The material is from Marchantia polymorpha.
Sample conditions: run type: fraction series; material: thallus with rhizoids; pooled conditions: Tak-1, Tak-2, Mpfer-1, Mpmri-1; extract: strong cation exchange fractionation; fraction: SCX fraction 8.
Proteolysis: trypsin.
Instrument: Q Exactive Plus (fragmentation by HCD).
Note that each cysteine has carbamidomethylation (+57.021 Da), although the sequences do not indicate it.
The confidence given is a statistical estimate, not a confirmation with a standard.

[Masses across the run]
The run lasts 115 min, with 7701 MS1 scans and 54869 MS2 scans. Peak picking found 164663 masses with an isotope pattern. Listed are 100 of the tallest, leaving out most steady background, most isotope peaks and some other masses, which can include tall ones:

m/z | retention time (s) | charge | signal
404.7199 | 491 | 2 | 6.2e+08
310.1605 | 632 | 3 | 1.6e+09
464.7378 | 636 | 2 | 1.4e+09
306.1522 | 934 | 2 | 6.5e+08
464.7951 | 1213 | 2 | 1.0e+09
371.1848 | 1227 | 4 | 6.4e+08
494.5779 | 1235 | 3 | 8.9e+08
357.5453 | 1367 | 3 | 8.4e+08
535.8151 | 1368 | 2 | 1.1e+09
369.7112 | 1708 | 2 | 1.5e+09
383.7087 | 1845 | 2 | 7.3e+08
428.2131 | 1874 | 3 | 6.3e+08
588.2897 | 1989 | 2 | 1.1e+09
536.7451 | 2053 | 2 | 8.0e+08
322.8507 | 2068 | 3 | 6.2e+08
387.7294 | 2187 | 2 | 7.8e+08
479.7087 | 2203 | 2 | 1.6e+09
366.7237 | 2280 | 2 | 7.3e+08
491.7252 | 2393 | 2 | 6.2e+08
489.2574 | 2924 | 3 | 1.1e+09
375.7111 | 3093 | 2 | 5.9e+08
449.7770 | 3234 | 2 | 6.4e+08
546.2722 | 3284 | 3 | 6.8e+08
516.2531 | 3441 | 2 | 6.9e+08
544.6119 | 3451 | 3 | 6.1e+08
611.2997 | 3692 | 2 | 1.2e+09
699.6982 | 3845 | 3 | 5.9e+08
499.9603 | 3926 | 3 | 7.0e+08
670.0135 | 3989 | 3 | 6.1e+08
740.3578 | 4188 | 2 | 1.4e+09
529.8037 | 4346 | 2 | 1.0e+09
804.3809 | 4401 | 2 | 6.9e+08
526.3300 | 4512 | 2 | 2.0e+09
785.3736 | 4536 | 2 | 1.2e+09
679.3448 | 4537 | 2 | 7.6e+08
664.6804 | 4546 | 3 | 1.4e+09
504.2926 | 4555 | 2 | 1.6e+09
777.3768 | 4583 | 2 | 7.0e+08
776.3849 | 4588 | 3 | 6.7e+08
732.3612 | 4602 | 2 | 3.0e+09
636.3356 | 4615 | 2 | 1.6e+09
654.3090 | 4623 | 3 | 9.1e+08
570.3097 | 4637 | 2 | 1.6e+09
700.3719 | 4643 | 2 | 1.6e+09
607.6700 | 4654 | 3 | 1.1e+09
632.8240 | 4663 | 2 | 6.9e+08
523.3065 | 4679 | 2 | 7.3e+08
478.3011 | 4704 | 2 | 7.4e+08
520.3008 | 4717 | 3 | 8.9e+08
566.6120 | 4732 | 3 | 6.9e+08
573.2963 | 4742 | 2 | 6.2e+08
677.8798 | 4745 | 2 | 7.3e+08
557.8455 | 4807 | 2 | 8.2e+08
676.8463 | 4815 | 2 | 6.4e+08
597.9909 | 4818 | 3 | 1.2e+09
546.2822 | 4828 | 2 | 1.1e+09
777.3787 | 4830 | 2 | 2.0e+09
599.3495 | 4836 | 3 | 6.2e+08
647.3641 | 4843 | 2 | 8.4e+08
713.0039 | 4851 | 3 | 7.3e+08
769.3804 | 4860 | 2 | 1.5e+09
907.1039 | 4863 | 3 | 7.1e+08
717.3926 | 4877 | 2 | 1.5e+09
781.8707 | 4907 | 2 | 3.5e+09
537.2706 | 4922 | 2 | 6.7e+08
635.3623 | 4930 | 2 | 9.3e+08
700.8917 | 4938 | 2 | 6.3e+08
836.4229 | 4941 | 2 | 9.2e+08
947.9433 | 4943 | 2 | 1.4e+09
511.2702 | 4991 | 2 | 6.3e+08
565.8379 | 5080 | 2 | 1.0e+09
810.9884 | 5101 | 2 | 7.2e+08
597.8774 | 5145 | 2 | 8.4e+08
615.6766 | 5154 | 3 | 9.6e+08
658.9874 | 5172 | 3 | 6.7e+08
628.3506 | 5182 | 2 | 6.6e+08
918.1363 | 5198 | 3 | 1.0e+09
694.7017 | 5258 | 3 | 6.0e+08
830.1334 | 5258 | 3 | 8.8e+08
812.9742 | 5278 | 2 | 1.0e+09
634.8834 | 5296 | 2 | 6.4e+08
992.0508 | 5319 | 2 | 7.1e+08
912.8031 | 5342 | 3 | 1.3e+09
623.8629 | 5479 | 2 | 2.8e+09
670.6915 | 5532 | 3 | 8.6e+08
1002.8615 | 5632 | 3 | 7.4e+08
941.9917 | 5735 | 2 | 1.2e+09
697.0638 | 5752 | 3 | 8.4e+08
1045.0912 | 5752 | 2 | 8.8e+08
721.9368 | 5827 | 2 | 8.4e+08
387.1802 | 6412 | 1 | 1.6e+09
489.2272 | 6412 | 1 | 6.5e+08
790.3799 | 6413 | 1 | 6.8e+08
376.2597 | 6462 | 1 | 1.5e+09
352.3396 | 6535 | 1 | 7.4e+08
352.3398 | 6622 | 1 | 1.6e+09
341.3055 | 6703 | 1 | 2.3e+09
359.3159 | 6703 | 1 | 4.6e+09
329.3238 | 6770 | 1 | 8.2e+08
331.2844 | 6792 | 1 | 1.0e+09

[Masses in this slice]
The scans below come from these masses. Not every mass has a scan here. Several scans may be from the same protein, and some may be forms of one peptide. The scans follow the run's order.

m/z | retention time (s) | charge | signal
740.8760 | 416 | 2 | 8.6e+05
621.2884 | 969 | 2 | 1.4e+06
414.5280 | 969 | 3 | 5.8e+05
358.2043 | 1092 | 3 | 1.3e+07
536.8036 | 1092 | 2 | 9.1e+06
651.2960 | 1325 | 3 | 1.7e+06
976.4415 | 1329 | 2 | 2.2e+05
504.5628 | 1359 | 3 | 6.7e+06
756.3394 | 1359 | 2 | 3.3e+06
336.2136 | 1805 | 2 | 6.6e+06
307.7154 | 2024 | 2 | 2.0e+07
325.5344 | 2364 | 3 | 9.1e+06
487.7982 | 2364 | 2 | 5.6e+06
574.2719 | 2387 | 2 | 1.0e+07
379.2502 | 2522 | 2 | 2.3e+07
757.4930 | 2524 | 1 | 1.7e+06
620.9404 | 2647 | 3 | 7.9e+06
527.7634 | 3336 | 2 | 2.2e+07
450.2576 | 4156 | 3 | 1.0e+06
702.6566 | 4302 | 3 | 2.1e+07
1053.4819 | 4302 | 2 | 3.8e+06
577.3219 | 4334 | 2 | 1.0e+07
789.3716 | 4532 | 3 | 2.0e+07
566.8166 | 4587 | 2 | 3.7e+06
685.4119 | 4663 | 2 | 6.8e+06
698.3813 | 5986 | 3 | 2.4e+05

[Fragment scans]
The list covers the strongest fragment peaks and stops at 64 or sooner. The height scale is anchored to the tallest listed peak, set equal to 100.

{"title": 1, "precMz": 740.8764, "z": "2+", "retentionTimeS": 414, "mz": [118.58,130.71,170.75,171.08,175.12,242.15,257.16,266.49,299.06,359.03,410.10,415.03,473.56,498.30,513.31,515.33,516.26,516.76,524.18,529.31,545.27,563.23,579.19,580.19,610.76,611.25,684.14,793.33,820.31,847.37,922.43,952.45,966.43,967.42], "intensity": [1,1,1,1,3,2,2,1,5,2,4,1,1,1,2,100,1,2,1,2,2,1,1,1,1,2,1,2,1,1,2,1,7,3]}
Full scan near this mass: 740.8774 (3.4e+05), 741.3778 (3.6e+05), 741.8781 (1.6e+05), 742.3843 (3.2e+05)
Fragment ions: no assignments
Assignment: unassigned

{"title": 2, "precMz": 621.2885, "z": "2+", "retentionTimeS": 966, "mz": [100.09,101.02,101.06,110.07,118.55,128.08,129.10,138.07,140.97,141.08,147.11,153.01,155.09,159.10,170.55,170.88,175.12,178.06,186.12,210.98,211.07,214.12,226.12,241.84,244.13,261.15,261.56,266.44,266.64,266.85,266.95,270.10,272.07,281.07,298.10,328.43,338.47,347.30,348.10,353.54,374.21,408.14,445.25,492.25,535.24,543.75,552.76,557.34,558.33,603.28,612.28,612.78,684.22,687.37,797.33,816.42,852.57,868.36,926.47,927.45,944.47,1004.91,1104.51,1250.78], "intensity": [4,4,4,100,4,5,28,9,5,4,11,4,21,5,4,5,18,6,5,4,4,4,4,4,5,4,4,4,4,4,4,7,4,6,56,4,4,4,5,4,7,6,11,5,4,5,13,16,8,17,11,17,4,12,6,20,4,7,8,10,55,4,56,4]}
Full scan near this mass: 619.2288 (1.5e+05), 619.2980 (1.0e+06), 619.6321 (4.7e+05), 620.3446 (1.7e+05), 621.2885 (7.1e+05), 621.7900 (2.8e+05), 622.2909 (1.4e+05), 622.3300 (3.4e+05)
Fragment ions: 175.12 y1 +R, 374.21 y3 +AQ, 445.25 y4 +A, 558.33 y5 +L, 816.42 y7 +EE, 944.47 y8 +Q, 1104.51 y9 +C, 552.76 y9++, 298.10 b2 +HC, 797.33 b6, 868.36 b7 +A, 926.47 y8-H2O, 927.45 y8-NH3, 543.75 y9-H2O++, 408.14 b3-H2O, 270.10 a2, 612.28 parent-H2O++, 110.07 imm H
Assignment: HCQEELAAQR [very strong]
Source protein: nicotinate phosphoribosyltransferase (AXG93_4193s1460, A0A176W5L0)

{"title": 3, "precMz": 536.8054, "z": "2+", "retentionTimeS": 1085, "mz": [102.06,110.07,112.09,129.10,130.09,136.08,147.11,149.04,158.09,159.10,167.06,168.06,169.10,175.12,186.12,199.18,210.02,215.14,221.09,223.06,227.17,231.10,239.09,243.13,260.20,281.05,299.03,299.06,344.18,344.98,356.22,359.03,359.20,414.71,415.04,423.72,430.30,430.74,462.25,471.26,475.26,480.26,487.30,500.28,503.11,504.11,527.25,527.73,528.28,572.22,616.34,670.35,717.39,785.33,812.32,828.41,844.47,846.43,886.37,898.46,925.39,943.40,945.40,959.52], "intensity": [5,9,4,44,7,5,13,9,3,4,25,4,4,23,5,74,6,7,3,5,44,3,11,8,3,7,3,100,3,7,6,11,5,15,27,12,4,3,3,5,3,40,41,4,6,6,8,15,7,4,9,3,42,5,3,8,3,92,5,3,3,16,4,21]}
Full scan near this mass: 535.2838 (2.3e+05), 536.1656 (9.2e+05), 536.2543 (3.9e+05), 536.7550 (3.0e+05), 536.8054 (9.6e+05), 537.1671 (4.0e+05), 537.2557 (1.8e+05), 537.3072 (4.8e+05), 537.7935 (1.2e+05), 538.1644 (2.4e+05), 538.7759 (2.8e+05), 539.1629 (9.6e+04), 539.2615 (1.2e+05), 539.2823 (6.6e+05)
Fragment ions: 175.12 y1 +R, 487.30 y4 +PSK, 616.34 y5 +E, 717.39 y6 +T, 359.20 y6++, 846.43 y7 +E, 423.72 y7++, 959.52 y8 +L, 480.26 y8++, 227.17 b2 +IL, 356.22 b3 +E, 158.09 y1-NH3, 828.41 y7-H2O, 414.71 y7-H2O++, 471.26 y8-H2O++, 199.18 a2, 215.14 internal LE-CO, 231.10 internal ET, 243.13 internal LE, 344.18 internal LET, 102.06 imm E, 112.09 imm R-NH3
Assignment: ILETEPSKR [very strong]
Source protein: MGS-like domain-containing protein (AXG93_961s1090, A0A176VTH2)

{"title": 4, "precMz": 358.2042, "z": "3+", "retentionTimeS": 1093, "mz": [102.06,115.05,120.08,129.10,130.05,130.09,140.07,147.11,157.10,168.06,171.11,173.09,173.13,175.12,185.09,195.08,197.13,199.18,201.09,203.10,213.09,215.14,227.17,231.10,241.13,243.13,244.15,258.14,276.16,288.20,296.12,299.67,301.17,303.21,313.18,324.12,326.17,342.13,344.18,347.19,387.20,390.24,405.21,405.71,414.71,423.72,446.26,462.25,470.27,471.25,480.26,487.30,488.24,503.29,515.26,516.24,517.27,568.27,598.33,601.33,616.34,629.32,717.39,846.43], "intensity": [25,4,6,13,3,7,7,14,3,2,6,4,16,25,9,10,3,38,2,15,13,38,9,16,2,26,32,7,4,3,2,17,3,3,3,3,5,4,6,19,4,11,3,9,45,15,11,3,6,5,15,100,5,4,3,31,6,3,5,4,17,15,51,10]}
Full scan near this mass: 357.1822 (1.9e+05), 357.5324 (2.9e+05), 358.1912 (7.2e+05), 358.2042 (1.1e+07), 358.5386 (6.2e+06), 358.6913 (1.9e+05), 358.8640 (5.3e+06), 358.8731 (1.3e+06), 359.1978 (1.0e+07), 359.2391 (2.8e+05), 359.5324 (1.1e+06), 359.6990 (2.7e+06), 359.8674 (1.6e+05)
The same neutral mass as scan 3, in a different charge state and at about the same time. Recurring here: that scan's b2, y1, y4, y5, y6, y7, y7++ and y8++.
Fragment ions: 175.12 y1 +R, 303.21 y2 +K, 390.24 y3 +S, 487.30 y4 +P, 244.15 y4++, 616.34 y5 +E, 717.39 y6 +T, 846.43 y7 +E, 423.72 y7++, 480.26 y8++ +L, 227.17 b2 +IL, 470.27 y4-NH3, 598.33 y5-H2O, 299.67 y5-H2O++, 414.71 y7-H2O++, 471.25 y8-H2O++, 199.18 a2, 157.10 internal PS-CO, 185.09 internal PS, 203.10 internal ET-CO, 213.09 internal ET-H2O, 215.14 internal LE-CO, 231.10 internal ET, 243.13 internal LE, 313.18 internal PSK, 326.17 internal LET-H2O, 344.18 internal LET, 102.06 imm E
Assignment: ILETEPSKR [very strong]
Source protein: MGS-like domain-containing protein (AXG93_961s1090, A0A176VTH2)

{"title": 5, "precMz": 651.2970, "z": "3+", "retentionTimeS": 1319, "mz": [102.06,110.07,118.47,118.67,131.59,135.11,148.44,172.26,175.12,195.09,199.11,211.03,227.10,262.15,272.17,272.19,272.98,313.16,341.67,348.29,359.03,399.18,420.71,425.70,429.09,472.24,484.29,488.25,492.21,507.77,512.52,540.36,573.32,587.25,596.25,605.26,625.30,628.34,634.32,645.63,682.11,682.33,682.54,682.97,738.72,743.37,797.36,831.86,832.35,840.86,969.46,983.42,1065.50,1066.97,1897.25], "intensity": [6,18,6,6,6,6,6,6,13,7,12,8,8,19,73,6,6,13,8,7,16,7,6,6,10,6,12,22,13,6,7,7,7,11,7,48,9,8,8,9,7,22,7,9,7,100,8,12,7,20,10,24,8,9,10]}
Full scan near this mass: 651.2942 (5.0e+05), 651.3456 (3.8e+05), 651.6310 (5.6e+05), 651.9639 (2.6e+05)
Fragment ions: 175.12 y1 +R, 272.17 y2 +P, 488.25 y4 +SE, 625.30 y5 +H, 313.16 y5++, 682.33 y6 +G, 341.67 y6++, 797.36 y7 +D, 399.18 y7++, 983.42 y9 +GE, 492.21 y9++, 605.26 y11++ +PE, 484.29 b4, 628.34 b6 +GS, 743.37 b7 +D, 420.71 b8++ +P, 969.46 b9 +E, 840.86 b16++, 596.25 y11-H2O++, 262.15 b5-H2O++, 831.86 b16-H2O++, 832.35 b16-NH3++, 645.63 parent-NH3+++, 195.09 internal GH, 199.11 internal PE-CO, 227.10 internal PE, 102.06 imm E, 110.07 imm H
Assignment: RVVEGSDPEGEDGHSEPR [very strong]
Source protein: K Homology domain-containing protein (AXG93_392s1400, A0A176WRQ4)

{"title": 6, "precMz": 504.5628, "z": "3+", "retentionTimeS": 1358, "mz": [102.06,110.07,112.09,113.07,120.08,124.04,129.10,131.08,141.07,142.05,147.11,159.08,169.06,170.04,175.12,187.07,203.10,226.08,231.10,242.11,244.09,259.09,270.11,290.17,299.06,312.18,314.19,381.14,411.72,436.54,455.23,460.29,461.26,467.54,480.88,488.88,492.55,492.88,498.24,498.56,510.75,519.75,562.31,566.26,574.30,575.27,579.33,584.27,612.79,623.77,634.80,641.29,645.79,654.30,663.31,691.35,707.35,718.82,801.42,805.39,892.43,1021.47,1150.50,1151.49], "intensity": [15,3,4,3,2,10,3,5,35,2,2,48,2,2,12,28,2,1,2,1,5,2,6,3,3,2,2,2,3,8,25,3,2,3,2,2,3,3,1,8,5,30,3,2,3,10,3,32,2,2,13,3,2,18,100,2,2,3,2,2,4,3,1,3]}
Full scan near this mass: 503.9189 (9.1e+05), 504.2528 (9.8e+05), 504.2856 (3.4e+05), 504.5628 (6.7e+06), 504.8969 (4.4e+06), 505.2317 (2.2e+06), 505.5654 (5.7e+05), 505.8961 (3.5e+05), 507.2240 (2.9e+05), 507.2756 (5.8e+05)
Fragment ions: 175.12 y1 +R, 579.33 y4 +TFR, 290.17 y4++, 411.72 y6++ +NE, 455.23 y7++ +S, 519.75 y8++ +E, 584.27 y9++ +E, 634.80 y10++ +T, 663.31 y11++ +G, 187.07 b2 +GE, 244.09 b3 +G, 314.19 y2-NH3, 461.26 y3-NH3, 562.31 y4-NH3, 691.35 y5-NH3, 805.39 y6-NH3, 892.43 y7-NH3, 1021.47 y8-NH3, 510.75 y8-H2O++, 575.27 y9-H2O++, 654.30 y11-H2O++, 718.82 y12-H2O++, 169.06 b2-H2O, 226.08 b3-H2O, 159.08 a2, 498.56 parent-H2O+++, 203.10 internal TE-CO, 231.10 internal TE, 259.09 internal EE, 102.06 imm E, 112.09 imm R-NH3, 120.08 imm F
Assignment: GEGTEESNETFRR [very strong]
Source protein: MGS-like domain-containing protein (AXG93_961s1090, A0A176VTH2)

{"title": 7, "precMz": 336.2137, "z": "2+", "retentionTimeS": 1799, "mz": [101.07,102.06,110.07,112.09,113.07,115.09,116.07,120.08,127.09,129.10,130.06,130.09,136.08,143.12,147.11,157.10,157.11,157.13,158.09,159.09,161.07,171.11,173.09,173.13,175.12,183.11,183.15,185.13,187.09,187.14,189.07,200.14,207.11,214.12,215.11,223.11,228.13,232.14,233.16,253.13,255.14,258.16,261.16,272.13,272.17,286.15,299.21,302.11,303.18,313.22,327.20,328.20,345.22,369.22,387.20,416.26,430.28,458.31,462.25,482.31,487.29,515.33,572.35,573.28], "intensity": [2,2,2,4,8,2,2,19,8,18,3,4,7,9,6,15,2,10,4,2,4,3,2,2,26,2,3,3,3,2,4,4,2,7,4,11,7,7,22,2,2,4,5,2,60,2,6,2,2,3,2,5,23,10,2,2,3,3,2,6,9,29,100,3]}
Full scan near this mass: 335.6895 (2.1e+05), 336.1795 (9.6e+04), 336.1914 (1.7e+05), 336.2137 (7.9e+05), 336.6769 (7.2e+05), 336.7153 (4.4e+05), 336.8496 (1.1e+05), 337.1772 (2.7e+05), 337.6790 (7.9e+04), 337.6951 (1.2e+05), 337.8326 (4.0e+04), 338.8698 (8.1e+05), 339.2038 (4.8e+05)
Fragment ions: 175.12 y1 +R, 232.14 y2 +G, 345.22 y3 +I, 458.31 y4 +I, 515.33 y5 +G, 572.35 y6 +G, 157.10 b2 +VG, 214.12 b3 +G, 327.20 b4 +I, 157.11 y1-H2O, 158.09 y1-NH3, 215.11 y2-NH3, 328.20 y3-NH3, 129.10 a2, 299.21 a4, 143.12 internal GI-CO, 171.11 internal GI, 228.13 internal GGI, 112.09 imm R-NH3
Assignment: VGGIIGR [very strong]
Source protein: K Homology domain-containing protein (AXG93_392s1400, A0A176WRQ4)

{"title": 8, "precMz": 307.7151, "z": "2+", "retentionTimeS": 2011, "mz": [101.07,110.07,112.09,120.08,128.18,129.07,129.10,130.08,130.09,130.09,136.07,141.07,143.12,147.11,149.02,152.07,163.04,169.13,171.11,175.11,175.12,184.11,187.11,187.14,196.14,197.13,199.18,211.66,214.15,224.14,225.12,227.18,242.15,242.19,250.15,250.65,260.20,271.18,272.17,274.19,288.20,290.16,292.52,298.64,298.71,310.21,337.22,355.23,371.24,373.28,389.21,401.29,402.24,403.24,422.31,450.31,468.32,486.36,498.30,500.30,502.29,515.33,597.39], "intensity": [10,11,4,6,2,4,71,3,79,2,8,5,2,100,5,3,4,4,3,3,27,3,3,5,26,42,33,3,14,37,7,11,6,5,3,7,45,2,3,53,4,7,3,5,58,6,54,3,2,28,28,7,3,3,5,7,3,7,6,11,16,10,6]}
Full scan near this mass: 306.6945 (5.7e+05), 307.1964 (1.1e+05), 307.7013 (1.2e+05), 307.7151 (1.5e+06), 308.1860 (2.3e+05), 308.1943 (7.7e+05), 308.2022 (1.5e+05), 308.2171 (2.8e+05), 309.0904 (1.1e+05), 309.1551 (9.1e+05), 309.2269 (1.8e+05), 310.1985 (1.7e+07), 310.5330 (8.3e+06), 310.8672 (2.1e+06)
Fragment ions: no assignments
Assignment: unidentified

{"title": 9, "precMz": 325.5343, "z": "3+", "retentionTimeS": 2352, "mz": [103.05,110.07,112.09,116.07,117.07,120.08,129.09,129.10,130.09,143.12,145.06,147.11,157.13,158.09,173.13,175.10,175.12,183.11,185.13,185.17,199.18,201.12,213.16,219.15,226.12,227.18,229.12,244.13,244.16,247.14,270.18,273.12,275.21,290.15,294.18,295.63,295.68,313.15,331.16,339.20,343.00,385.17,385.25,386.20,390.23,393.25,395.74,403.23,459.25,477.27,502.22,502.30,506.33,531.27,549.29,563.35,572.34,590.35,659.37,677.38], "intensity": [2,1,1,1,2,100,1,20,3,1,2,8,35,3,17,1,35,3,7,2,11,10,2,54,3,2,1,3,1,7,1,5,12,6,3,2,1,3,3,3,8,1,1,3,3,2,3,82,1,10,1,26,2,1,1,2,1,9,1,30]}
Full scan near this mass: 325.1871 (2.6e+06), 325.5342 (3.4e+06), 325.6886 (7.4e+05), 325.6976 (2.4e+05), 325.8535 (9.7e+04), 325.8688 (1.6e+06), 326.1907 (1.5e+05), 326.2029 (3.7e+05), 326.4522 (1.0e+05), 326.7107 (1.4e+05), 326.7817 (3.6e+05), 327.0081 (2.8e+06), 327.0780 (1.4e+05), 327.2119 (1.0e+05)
Fragment ions: 147.11 y1 +K, 275.21 y2 +K, 390.23 y3 +D, 477.27 y4 +S, 590.35 y5 +L, 295.68 y5++, 677.38 y6 +S, 339.20 y6++, 395.74 y7++ +I, 185.13 b2 +AL, 129.10 y1-H2O, 130.09 y1-NH3, 459.25 y4-H2O, 572.34 y5-H2O, 659.37 y6-H2O, 157.13 a2, 313.15 internal SDK-H2O, 331.16 internal SDK
Assignment: ALISLSDKK [very strong]
Source protein: MGS-like domain-containing protein (AXG93_961s1090, A0A176VTH2)

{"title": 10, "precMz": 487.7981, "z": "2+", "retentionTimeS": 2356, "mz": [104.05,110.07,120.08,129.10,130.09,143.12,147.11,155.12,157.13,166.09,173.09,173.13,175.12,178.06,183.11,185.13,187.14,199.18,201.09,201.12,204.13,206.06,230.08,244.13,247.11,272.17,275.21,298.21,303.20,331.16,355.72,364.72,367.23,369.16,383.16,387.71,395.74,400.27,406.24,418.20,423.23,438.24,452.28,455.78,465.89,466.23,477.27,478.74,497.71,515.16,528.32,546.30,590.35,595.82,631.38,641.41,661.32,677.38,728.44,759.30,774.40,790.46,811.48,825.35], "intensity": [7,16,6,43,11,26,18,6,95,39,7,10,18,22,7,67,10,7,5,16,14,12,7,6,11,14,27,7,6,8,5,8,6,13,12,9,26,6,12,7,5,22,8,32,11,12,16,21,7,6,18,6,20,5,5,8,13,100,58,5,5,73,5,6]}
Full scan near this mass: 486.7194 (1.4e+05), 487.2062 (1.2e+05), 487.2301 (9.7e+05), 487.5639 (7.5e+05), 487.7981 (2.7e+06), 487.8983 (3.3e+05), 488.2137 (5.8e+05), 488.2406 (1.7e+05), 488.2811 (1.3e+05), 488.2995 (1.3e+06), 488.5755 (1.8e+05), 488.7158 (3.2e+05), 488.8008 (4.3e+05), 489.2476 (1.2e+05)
The same neutral mass as scan 9, in a different charge state and at about the same time. Shared peaks include that scan's b2, y1, y2, y4, y5, y6 and y7++.
Fragment ions: 147.11 y1 +K, 275.21 y2 +K, 477.27 y4 +SD, 590.35 y5 +L, 677.38 y6 +S, 790.46 y7 +I, 395.74 y7++, 452.28 y8++ +L, 185.13 b2 +AL, 298.21 b3 +I, 129.10 y1-H2O, 130.09 y1-NH3, 367.23 b4-H2O, 157.13 a2, 173.13 internal IS-CO, 183.11 internal IS-H2O, 201.12 internal IS, 244.13 internal DK
Assignment: ALISLSDKK [very strong]
Source protein: MGS-like domain-containing protein (AXG93_961s1090, A0A176VTH2)

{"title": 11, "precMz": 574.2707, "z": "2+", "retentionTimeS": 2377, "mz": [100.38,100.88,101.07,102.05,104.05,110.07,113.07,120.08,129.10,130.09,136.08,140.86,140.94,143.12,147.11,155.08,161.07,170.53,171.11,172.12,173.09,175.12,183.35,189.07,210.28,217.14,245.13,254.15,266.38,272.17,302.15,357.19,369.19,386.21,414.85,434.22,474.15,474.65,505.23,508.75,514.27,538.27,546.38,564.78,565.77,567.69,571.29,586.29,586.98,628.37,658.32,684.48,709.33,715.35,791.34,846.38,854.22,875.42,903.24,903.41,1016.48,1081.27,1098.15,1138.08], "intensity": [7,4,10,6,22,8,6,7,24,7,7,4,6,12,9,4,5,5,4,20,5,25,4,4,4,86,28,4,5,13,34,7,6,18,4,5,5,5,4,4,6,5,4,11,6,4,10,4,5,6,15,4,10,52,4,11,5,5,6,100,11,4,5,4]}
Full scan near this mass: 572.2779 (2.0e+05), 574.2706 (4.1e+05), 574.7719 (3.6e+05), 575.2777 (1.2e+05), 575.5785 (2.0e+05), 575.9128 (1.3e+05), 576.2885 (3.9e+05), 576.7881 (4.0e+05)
Fragment ions: 175.12 y1 +R, 386.21 y3 +PN, 514.27 y4 +Q, 571.29 y5 +G, 658.32 y6 +S, 715.35 y7 +G, 903.41 y9 +GM, 1016.48 y10 +L, 508.75 y10++, 245.13 b2 +ML, 302.15 b3 +G, 369.19 y3-NH3, 217.14 a2, 143.12 internal LG-CO, 161.07 internal GM-CO, 171.11 internal LG, 189.07 internal GM, 101.07 imm Q, 104.05 imm M
Assignment: MLGMGSGQPNR [very strong]
Source protein: MGS-like domain-containing protein (AXG93_961s1090, A0A176VTH2)

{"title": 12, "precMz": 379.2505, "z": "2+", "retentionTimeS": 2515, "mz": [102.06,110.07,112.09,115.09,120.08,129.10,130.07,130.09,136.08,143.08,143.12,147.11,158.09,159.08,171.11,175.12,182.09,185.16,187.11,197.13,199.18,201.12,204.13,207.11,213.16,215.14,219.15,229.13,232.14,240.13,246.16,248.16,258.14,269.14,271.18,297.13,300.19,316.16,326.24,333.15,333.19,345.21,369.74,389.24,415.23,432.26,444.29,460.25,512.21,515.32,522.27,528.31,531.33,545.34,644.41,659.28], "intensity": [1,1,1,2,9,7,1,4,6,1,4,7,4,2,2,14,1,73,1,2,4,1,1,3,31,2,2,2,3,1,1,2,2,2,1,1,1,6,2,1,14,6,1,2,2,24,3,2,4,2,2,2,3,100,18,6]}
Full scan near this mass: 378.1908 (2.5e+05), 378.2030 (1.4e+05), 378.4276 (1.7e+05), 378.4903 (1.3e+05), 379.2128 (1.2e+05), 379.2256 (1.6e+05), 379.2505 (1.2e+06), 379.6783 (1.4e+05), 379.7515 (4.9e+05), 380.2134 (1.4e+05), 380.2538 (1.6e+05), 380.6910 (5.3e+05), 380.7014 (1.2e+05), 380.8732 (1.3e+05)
Fragment ions: 175.12 y1 +R, 246.16 y2 +A, 333.19 y3 +S, 432.26 y4 +V, 545.34 y5 +L, 644.41 y6 +V, 213.16 b2 +IV, 326.24 b3 +L, 158.09 y1-NH3, 229.13 y2-NH3, 316.16 y3-NH3, 415.23 y4-NH3, 528.31 y5-NH3, 185.16 a2, 159.08 internal SA, 187.11 internal VS, 240.13 internal VSA-H2O, 258.14 internal VSA, 300.19 internal LVS, 112.09 imm R-NH3
Assignment: IVLVSAR [very strong]
Source protein: K Homology domain-containing protein (AXG93_392s1400, A0A176WRQ4)

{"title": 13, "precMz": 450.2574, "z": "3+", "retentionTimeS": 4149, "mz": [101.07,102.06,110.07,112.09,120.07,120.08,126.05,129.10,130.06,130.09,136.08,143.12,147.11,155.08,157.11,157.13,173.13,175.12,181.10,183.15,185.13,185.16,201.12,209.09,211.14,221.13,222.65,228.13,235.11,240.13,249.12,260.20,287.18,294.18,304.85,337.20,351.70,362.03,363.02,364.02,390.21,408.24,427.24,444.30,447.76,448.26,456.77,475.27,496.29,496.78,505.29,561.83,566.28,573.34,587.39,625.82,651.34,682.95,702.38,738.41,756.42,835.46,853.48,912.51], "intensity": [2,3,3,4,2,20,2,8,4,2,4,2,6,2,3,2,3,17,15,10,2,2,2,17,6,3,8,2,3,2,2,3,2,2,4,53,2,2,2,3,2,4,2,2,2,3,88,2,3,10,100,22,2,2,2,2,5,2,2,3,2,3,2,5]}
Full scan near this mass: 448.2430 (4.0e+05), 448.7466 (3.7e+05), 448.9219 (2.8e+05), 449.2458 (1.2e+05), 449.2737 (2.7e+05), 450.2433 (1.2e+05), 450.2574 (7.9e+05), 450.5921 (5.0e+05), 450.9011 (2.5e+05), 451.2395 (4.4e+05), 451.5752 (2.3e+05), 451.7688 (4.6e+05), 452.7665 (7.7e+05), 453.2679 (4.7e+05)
Fragment ions: 175.12 y1 +R, 444.30 y3 +LR, 222.65 y3++, 573.34 y4 +E, 287.18 y4++, 702.38 y5 +E, 351.70 y5++, 408.24 y6++ +L, 912.51 y7 +P, 456.77 y7++, 505.29 y8++ +P, 337.20 y8+++, 561.83 y9++ +L, 157.11 y1-H2O, 447.76 y7-H2O++, 448.26 y7-NH3++, 496.29 y8-H2O++, 496.78 y8-NH3++, 209.09 b2-H2O, 102.06 a1, 183.15 internal PL-CO, 211.14 internal PL, 566.28 internal PPLEE, 738.41 internal PLEELR, 112.09 imm R-NH3
Assignment: EPLPPLEELRR [very strong]
Source protein: nicotinate phosphoribosyltransferase (AXG93_4193s1460, A0A176W5L0)

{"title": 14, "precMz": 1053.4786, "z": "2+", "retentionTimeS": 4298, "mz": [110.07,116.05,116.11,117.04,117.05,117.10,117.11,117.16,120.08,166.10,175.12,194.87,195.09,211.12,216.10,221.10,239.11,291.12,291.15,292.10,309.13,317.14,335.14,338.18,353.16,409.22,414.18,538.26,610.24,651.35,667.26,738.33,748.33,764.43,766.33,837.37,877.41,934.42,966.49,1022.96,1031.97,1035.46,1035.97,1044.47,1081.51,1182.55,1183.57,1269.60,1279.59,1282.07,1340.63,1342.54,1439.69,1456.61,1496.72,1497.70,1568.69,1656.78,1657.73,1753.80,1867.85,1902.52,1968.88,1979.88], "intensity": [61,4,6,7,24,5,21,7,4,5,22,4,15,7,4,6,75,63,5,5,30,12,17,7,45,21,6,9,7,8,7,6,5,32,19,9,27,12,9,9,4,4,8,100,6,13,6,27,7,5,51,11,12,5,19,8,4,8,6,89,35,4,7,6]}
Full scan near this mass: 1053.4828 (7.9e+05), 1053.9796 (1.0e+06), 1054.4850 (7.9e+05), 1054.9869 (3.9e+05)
Fragment ions: 175.12 y1 +R, 338.18 y2 +Y, 409.22 y3 +A, 538.26 y4 +E, 651.35 y5 +L, 764.43 y6 +L, 966.49 y8 +SD, 1182.55 y10 +SE, 1269.60 y11 +S, 1340.63 y12 +A, 1439.69 y13 +V, 1496.72 y14 +G, 1753.80 y16 +PC, 877.41 y16++, 1867.85 y17 +N, 934.42 y17++, 1968.88 y18 +T, 239.11 b2 +HT, 353.16 b3 +N, 610.24 b5 +PC, 667.26 b6 +G, 766.33 b7 +V, 837.37 b8 +A, 1342.54 b13, 1568.69 b15 +LL, 221.10 b2-H2O, 335.14 b3-H2O, 748.33 b7-H2O, 211.12 a2, 738.33 a7, 1044.47 parent-H2O++, 216.10 internal TN, 414.18 internal PCGV, 110.07 imm H
Assignment: HTNPCGVASSESDLLEAYR [very strong]
Source protein: MGS-like domain-containing protein (AXG93_961s1090, A0A176VTH2)

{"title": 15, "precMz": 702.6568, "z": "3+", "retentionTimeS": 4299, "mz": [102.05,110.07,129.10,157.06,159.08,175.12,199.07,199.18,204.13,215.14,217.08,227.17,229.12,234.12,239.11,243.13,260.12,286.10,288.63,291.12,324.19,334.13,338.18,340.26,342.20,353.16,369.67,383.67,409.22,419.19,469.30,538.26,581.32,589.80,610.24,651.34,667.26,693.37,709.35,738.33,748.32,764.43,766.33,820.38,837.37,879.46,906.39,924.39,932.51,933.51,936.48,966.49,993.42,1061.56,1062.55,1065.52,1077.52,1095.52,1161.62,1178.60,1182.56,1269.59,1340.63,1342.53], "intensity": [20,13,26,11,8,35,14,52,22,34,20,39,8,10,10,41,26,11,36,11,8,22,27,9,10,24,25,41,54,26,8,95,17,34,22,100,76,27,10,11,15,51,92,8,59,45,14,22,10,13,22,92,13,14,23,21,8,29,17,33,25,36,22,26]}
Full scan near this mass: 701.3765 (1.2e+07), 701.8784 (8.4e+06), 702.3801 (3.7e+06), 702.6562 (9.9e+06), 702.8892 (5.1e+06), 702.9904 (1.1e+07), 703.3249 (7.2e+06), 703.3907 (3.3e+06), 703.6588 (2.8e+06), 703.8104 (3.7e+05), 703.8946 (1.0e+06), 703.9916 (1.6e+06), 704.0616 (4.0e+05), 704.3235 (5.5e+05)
Same neutral mass as scan 14, at another charge and at about the same time. Shared peaks include scan 14's y3, y4, y5, y6, y8, y10, y11 and y12.
Fragment ions: 175.12 y1 +R, 338.18 y2 +Y, 409.22 y3 +A, 538.26 y4 +E, 651.34 y5 +L, 764.43 y6 +L, 879.46 y7 +D, 966.49 y8 +S, 1095.52 y9 +E, 1182.56 y10 +S, 1269.59 y11 +S, 1340.63 y12 +A, 239.11 b2 +HT, 353.16 b3 +N, 610.24 b5 +PC, 667.26 b6 +G, 334.13 b6++, 766.33 b7 +V, 383.67 b7++, 837.37 b8 +A, 419.19 b8++, 924.39 b9 +S, 1342.53 b13, 1077.52 y9-H2O, 748.32 b7-H2O, 906.39 b9-H2O, 993.42 b10-H2O, 738.33 a7, 159.08 internal AS, 199.07 internal SE-H2O, 199.18 internal LL-CO, 215.14 internal LE-CO, 217.08 internal SE, 227.17 internal LL, 229.12 internal DL, 243.13 internal LE, 342.20 internal DLL, 102.05 imm E, 110.07 imm H
Assignment: HTNPCGVASSESDLLEAYR [very strong]
Source protein: MGS-like domain-containing protein (AXG93_961s1090, A0A176VTH2)

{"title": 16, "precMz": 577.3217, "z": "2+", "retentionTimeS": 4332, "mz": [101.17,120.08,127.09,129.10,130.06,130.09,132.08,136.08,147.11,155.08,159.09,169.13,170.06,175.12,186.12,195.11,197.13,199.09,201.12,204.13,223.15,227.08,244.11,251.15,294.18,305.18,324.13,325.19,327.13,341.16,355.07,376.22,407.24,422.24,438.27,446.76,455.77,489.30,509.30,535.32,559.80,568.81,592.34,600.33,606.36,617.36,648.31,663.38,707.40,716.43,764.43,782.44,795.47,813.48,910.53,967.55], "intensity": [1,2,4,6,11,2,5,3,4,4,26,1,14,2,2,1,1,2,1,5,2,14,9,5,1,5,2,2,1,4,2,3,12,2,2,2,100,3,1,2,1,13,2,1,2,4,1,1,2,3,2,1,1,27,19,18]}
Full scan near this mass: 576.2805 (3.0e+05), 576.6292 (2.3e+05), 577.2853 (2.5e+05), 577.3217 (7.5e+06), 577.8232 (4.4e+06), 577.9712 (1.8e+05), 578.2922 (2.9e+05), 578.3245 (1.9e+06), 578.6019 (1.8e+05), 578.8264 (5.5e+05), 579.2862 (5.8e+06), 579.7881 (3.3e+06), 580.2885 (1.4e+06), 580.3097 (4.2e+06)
Fragment ions: 147.11 y1 +K, 204.13 y2 +G, 305.18 y3 +T, 376.22 y4 +A, 489.30 y5 +L, 617.36 y6 +Q, 716.43 y7 +V, 813.48 y8 +P, 407.24 y8++, 910.53 y9 +P, 455.77 y9++, 967.55 y10 +G, 244.11 b2 +WG, 341.16 b3 +P, 129.10 y1-H2O, 130.09 y1-NH3, 186.12 y2-H2O, 600.33 y6-NH3, 795.47 y8-H2O, 446.76 y9-H2O++, 648.31 b6-NH3, 568.81 parent-NH3++, 127.09 internal GP-CO, 155.08 internal GP, 169.13 internal PV-CO, 195.11 internal PP, 197.13 internal PV, 294.18 internal PPV, 325.19 internal PVQ, 422.24 internal PPVQ, 438.27 internal PVQL, 509.30 internal PVQLA, 535.32 internal PPVQL, 606.36 internal PPVQLA, 159.09 imm W
Assignment: WGPPVQLATGK [very strong]
Source protein: DUF7148 domain-containing protein (AXG93_2423s1330, A0A176VNR8)

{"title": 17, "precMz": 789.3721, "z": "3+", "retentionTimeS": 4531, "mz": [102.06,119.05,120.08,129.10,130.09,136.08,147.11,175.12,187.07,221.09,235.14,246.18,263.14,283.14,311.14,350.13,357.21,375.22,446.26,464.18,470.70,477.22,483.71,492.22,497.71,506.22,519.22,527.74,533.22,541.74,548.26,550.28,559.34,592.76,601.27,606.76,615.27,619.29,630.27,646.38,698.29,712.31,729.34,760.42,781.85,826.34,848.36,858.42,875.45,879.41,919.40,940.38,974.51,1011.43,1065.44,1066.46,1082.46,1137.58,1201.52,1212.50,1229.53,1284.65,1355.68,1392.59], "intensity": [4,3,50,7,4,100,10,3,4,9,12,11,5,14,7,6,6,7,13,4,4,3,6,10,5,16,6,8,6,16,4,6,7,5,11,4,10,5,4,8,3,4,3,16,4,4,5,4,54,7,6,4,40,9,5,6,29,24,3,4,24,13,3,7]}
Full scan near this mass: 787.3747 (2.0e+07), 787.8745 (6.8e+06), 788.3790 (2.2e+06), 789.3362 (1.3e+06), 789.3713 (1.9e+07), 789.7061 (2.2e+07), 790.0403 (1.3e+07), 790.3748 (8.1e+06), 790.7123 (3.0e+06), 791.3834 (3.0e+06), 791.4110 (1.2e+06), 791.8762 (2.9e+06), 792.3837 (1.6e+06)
Fragment ions: 147.11 y1 +K, 246.18 y2 +V, 375.22 y3 +E, 446.26 y4 +A, 559.34 y5 +L, 646.38 y6 +S, 760.42 y7 +N, 875.45 y8 +D, 974.51 y9 +V, 1137.58 y10 +Y, 1284.65 y11 +F, 1355.68 y12 +A, 221.09 b2 +YG, 350.13 b3 +E, 464.18 b4 +N, 698.29 b6 +PH, 826.34 b7 +Q, 940.38 b8 +N, 470.70 b8++, 1011.43 b9 +A, 506.22 b9++, 1082.46 b10 +A, 541.74 b10++, 1229.53 b11 +F, 615.27 b11++, 1392.59 b12 +Y, 129.10 y1-H2O, 130.09 y1-NH3, 357.21 y3-H2O, 858.42 y8-NH3, 497.71 b9-NH3++, 1065.44 b10-NH3, 533.22 b10-NH3++, 1212.50 b11-NH3, 606.76 b11-NH3++, 187.07 internal GE, 235.14 internal YV-CO, 263.14 internal YV, 283.14 internal FY-CO, 311.14 internal FY, 477.22 internal NPHQ, 548.26 internal PHQNA, 619.29 internal PHQNAA, 102.06 imm E, 120.08 imm F, 136.08 imm Y
Assignment: YGENPHQNAAFYVDNSLAEVK [very strong]
Source protein: MGS-like domain-containing protein (AXG93_961s1090, A0A176VTH2)

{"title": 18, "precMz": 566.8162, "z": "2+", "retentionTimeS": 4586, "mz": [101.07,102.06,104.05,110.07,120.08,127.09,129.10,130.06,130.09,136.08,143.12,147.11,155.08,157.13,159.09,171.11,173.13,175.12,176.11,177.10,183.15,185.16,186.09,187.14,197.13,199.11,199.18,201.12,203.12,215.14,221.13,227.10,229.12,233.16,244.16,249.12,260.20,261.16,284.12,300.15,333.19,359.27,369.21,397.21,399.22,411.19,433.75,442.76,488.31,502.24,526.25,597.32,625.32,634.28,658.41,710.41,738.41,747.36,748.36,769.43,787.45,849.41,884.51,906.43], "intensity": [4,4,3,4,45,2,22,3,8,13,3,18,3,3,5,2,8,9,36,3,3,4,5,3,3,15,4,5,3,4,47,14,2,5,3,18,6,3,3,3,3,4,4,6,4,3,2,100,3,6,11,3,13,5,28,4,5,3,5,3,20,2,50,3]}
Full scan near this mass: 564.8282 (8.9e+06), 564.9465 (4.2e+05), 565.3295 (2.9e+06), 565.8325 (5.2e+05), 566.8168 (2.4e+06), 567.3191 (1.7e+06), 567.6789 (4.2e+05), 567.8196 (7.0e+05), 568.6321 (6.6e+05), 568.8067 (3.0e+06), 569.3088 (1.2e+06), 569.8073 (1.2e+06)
Fragment ions: 147.11 y1 +K, 260.20 y2 +L, 359.27 y3 +V, 488.31 y4 +E, 658.41 y6 +GL, 787.45 y7 +E, 884.51 y8 +P, 442.76 y8++, 249.12 b2 +FT, 129.10 y1-H2O, 130.09 y1-NH3, 433.75 y8-H2O++, 221.13 a2, 143.12 internal GL-CO, 171.11 internal GL, 199.11 internal TP, 201.12 internal EV-CO, 227.10 internal PE, 229.12 internal EV, 284.12 internal PEG, 300.15 internal EGL, 397.21 internal PEGL, 399.22 internal GLEV, 526.25 internal PEGLE, 625.32 internal PEGLEV, 102.06 imm E, 120.08 imm F
Assignment: FTPEGLEVLK [very strong]
Source protein: MGS-like domain-containing protein (AXG93_961s1090, A0A176VTH2)

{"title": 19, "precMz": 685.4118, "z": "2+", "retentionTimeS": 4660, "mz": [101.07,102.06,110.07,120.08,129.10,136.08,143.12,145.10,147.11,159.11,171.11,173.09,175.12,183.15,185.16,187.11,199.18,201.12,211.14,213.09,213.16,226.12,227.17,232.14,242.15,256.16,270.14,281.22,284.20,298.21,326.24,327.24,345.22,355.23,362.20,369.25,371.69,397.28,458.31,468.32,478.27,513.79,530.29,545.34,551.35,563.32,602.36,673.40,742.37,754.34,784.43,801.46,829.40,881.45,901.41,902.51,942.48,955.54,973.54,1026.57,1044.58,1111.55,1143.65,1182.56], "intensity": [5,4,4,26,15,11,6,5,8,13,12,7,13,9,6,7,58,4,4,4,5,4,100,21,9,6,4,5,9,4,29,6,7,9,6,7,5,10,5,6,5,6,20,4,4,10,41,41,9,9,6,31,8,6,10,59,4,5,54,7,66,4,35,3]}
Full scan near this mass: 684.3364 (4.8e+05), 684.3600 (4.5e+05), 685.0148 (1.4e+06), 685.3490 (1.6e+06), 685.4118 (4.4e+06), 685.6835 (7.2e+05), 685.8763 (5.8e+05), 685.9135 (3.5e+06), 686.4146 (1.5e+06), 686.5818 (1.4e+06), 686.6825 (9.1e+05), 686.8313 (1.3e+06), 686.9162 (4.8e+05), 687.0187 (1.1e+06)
Fragment ions: 175.12 y1 +R, 232.14 y2 +G, 345.22 y3 +I, 458.31 y4 +L, 545.34 y5 +S, 602.36 y6 +G, 673.40 y7 +A, 801.46 y8 +Q, 902.51 y9 +T, 973.54 y10 +A, 1044.58 y11 +A, 1143.65 y12 +V, 227.17 b2 +LL, 326.24 b3 +V, 397.28 b4 +A, 468.32 b5 +A, 784.43 y8-NH3, 955.54 y10-H2O, 478.27 y10-H2O++, 1026.57 y11-H2O, 513.79 y11-H2O++, 563.32 y12-H2O++, 551.35 b6-H2O, 199.18 a2, 143.12 internal VA-CO, 145.10 internal AT-CO, 171.11 internal VA, 173.09 internal AT, 185.16 internal LV-CO, 201.12 internal SL, 213.16 internal LV, 242.15 internal VAA, 284.20 internal LVA, 355.23 internal LVAA, 101.07 imm Q
Assignment: LLVAATQAGSLIGR [very strong]
Source protein: K Homology domain-containing protein (AXG93_392s1400, A0A176WRQ4)

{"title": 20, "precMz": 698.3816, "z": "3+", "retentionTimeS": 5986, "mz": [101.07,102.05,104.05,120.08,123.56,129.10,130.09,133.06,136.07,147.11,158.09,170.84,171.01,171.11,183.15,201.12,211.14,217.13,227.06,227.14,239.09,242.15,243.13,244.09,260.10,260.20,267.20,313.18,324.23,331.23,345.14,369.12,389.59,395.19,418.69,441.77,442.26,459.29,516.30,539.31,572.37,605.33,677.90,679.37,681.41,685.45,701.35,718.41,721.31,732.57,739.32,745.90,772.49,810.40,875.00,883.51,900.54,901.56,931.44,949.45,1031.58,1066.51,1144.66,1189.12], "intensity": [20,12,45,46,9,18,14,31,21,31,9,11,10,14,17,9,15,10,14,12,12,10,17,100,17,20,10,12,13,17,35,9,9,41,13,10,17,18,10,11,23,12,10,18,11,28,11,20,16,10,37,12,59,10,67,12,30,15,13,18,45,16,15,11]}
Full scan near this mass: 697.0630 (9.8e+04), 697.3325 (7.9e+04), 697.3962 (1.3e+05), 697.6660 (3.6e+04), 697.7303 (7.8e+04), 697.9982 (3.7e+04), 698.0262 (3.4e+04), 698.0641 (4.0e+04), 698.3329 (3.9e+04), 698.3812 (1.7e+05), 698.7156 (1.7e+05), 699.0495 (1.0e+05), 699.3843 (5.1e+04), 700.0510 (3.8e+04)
Fragment ions: 147.11 y1 +K, 260.20 y2 +L, 331.23 y3 +A, 459.29 y4 +Q, 572.37 y5 +L, 685.45 y6 +L, 772.49 y7 +S, 900.54 y8 +Q, 1031.58 y9 +M, 516.30 y9++, 1144.66 y10 +I, 677.90 y12++ +PL, 875.00 y16++, 244.09 b2 +DQ, 345.14 b3 +T, 739.32 b7, 949.45 b9 +PL, 129.10 y1-H2O, 130.09 y1-NH3, 442.26 y4-NH3, 883.51 y8-NH3, 441.77 y8-H2O++, 227.06 b2-NH3, 721.31 b7-H2O, 931.44 b9-H2O, 183.15 internal PL-CO, 201.12 internal SL, 211.14 internal PL, 260.10 internal MQ, 313.18 internal LQA, 324.23 internal PLI, 395.19 internal PPAE, 605.33 internal PPAEPL, 101.07 imm Q, 102.05 imm E, 104.05 imm M
Assignment: DQTPPAEPLIMQSLLQALK [very strong]
Source protein: DUF7148 domain-containing protein (AXG93_2423s1330, A0A176VNR8)

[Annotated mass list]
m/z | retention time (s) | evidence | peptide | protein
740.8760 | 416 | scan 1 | unknown | -
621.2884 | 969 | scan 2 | HCQEELAAQR | nicotinate phosphoribosyltransferase (A0A176W5L0)
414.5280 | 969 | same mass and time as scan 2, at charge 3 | HCQEELAAQR | nicotinate phosphoribosyltransferase (A0A176W5L0)
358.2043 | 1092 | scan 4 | ILETEPSKR | MGS-like domain-containing protein (A0A176VTH2)
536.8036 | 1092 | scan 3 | ILETEPSKR | MGS-like domain-containing protein (A0A176VTH2)
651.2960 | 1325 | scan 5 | RVVEGSDPEGEDGHSEPR | K Homology domain-containing protein (A0A176WRQ4)
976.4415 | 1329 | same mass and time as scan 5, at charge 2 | RVVEGSDPEGEDGHSEPR | K Homology domain-containing protein (A0A176WRQ4)
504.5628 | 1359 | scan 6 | GEGTEESNETFRR | MGS-like domain-containing protein (A0A176VTH2)
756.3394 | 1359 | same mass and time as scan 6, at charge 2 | GEGTEESNETFRR | MGS-like domain-containing protein (A0A176VTH2)
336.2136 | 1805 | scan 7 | VGGIIGR | K Homology domain-containing protein (A0A176WRQ4)
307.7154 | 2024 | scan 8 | unknown | -
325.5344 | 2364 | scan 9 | ALISLSDKK | MGS-like domain-containing protein (A0A176VTH2)
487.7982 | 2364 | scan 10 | ALISLSDKK | MGS-like domain-containing protein (A0A176VTH2)
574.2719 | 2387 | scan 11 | MLGMGSGQPNR | MGS-like domain-containing protein (A0A176VTH2)
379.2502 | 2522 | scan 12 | IVLVSAR | K Homology domain-containing protein (A0A176WRQ4)
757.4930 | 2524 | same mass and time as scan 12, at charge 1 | IVLVSAR | K Homology domain-containing protein (A0A176WRQ4)
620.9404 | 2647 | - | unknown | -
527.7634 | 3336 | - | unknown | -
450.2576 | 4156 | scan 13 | EPLPPLEELRR | nicotinate phosphoribosyltransferase (A0A176W5L0)
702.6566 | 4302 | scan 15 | HTNPCGVASSESDLLEAYR | MGS-like domain-containing protein (A0A176VTH2)
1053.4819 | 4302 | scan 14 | HTNPCGVASSESDLLEAYR | MGS-like domain-containing protein (A0A176VTH2)
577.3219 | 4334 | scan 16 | WGPPVQLATGK | DUF7148 domain-containing protein (A0A176VNR8)
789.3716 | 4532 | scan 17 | YGENPHQNAAFYVDNSLAEVK | MGS-like domain-containing protein (A0A176VTH2)
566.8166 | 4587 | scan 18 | FTPEGLEVLK | MGS-like domain-containing protein (A0A176VTH2)
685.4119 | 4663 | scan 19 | LLVAATQAGSLIGR | K Homology domain-containing protein (A0A176WRQ4)
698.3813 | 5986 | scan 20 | DQTPPAEPLIMQSLLQALK | DUF7148 domain-containing protein (A0A176VNR8)

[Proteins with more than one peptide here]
- Scans 2 and 13: 2 peptides of nicotinate phosphoribosyltransferase (AXG93_4193s1460, A0A176W5L0). These scans cover residues 488-508 of its 546 residues.
- Scans 3, 4, 6, 9, 10, 11, 14, 15, 17 and 18: 7 peptides of MGS-like domain-containing protein (AXG93_961s1090, A0A176VTH2). These scans cover residues 95-103, 250-262, 311-331, 374-392, 444-453, 461-469 and 535-545 of its 670 residues.
- Scans 5, 7, 12 and 19: 4 peptides of K Homology domain-containing protein (AXG93_392s1400, A0A176WRQ4). These scans cover residues 85-91, 120-126, 146-163 and 173-186 of its 480 residues.
- Scans 16 and 20: 2 peptides of DUF7148 domain-containing protein (AXG93_2423s1330, A0A176VNR8). These scans cover residues 106-116 and 202-220 of its 230 residues.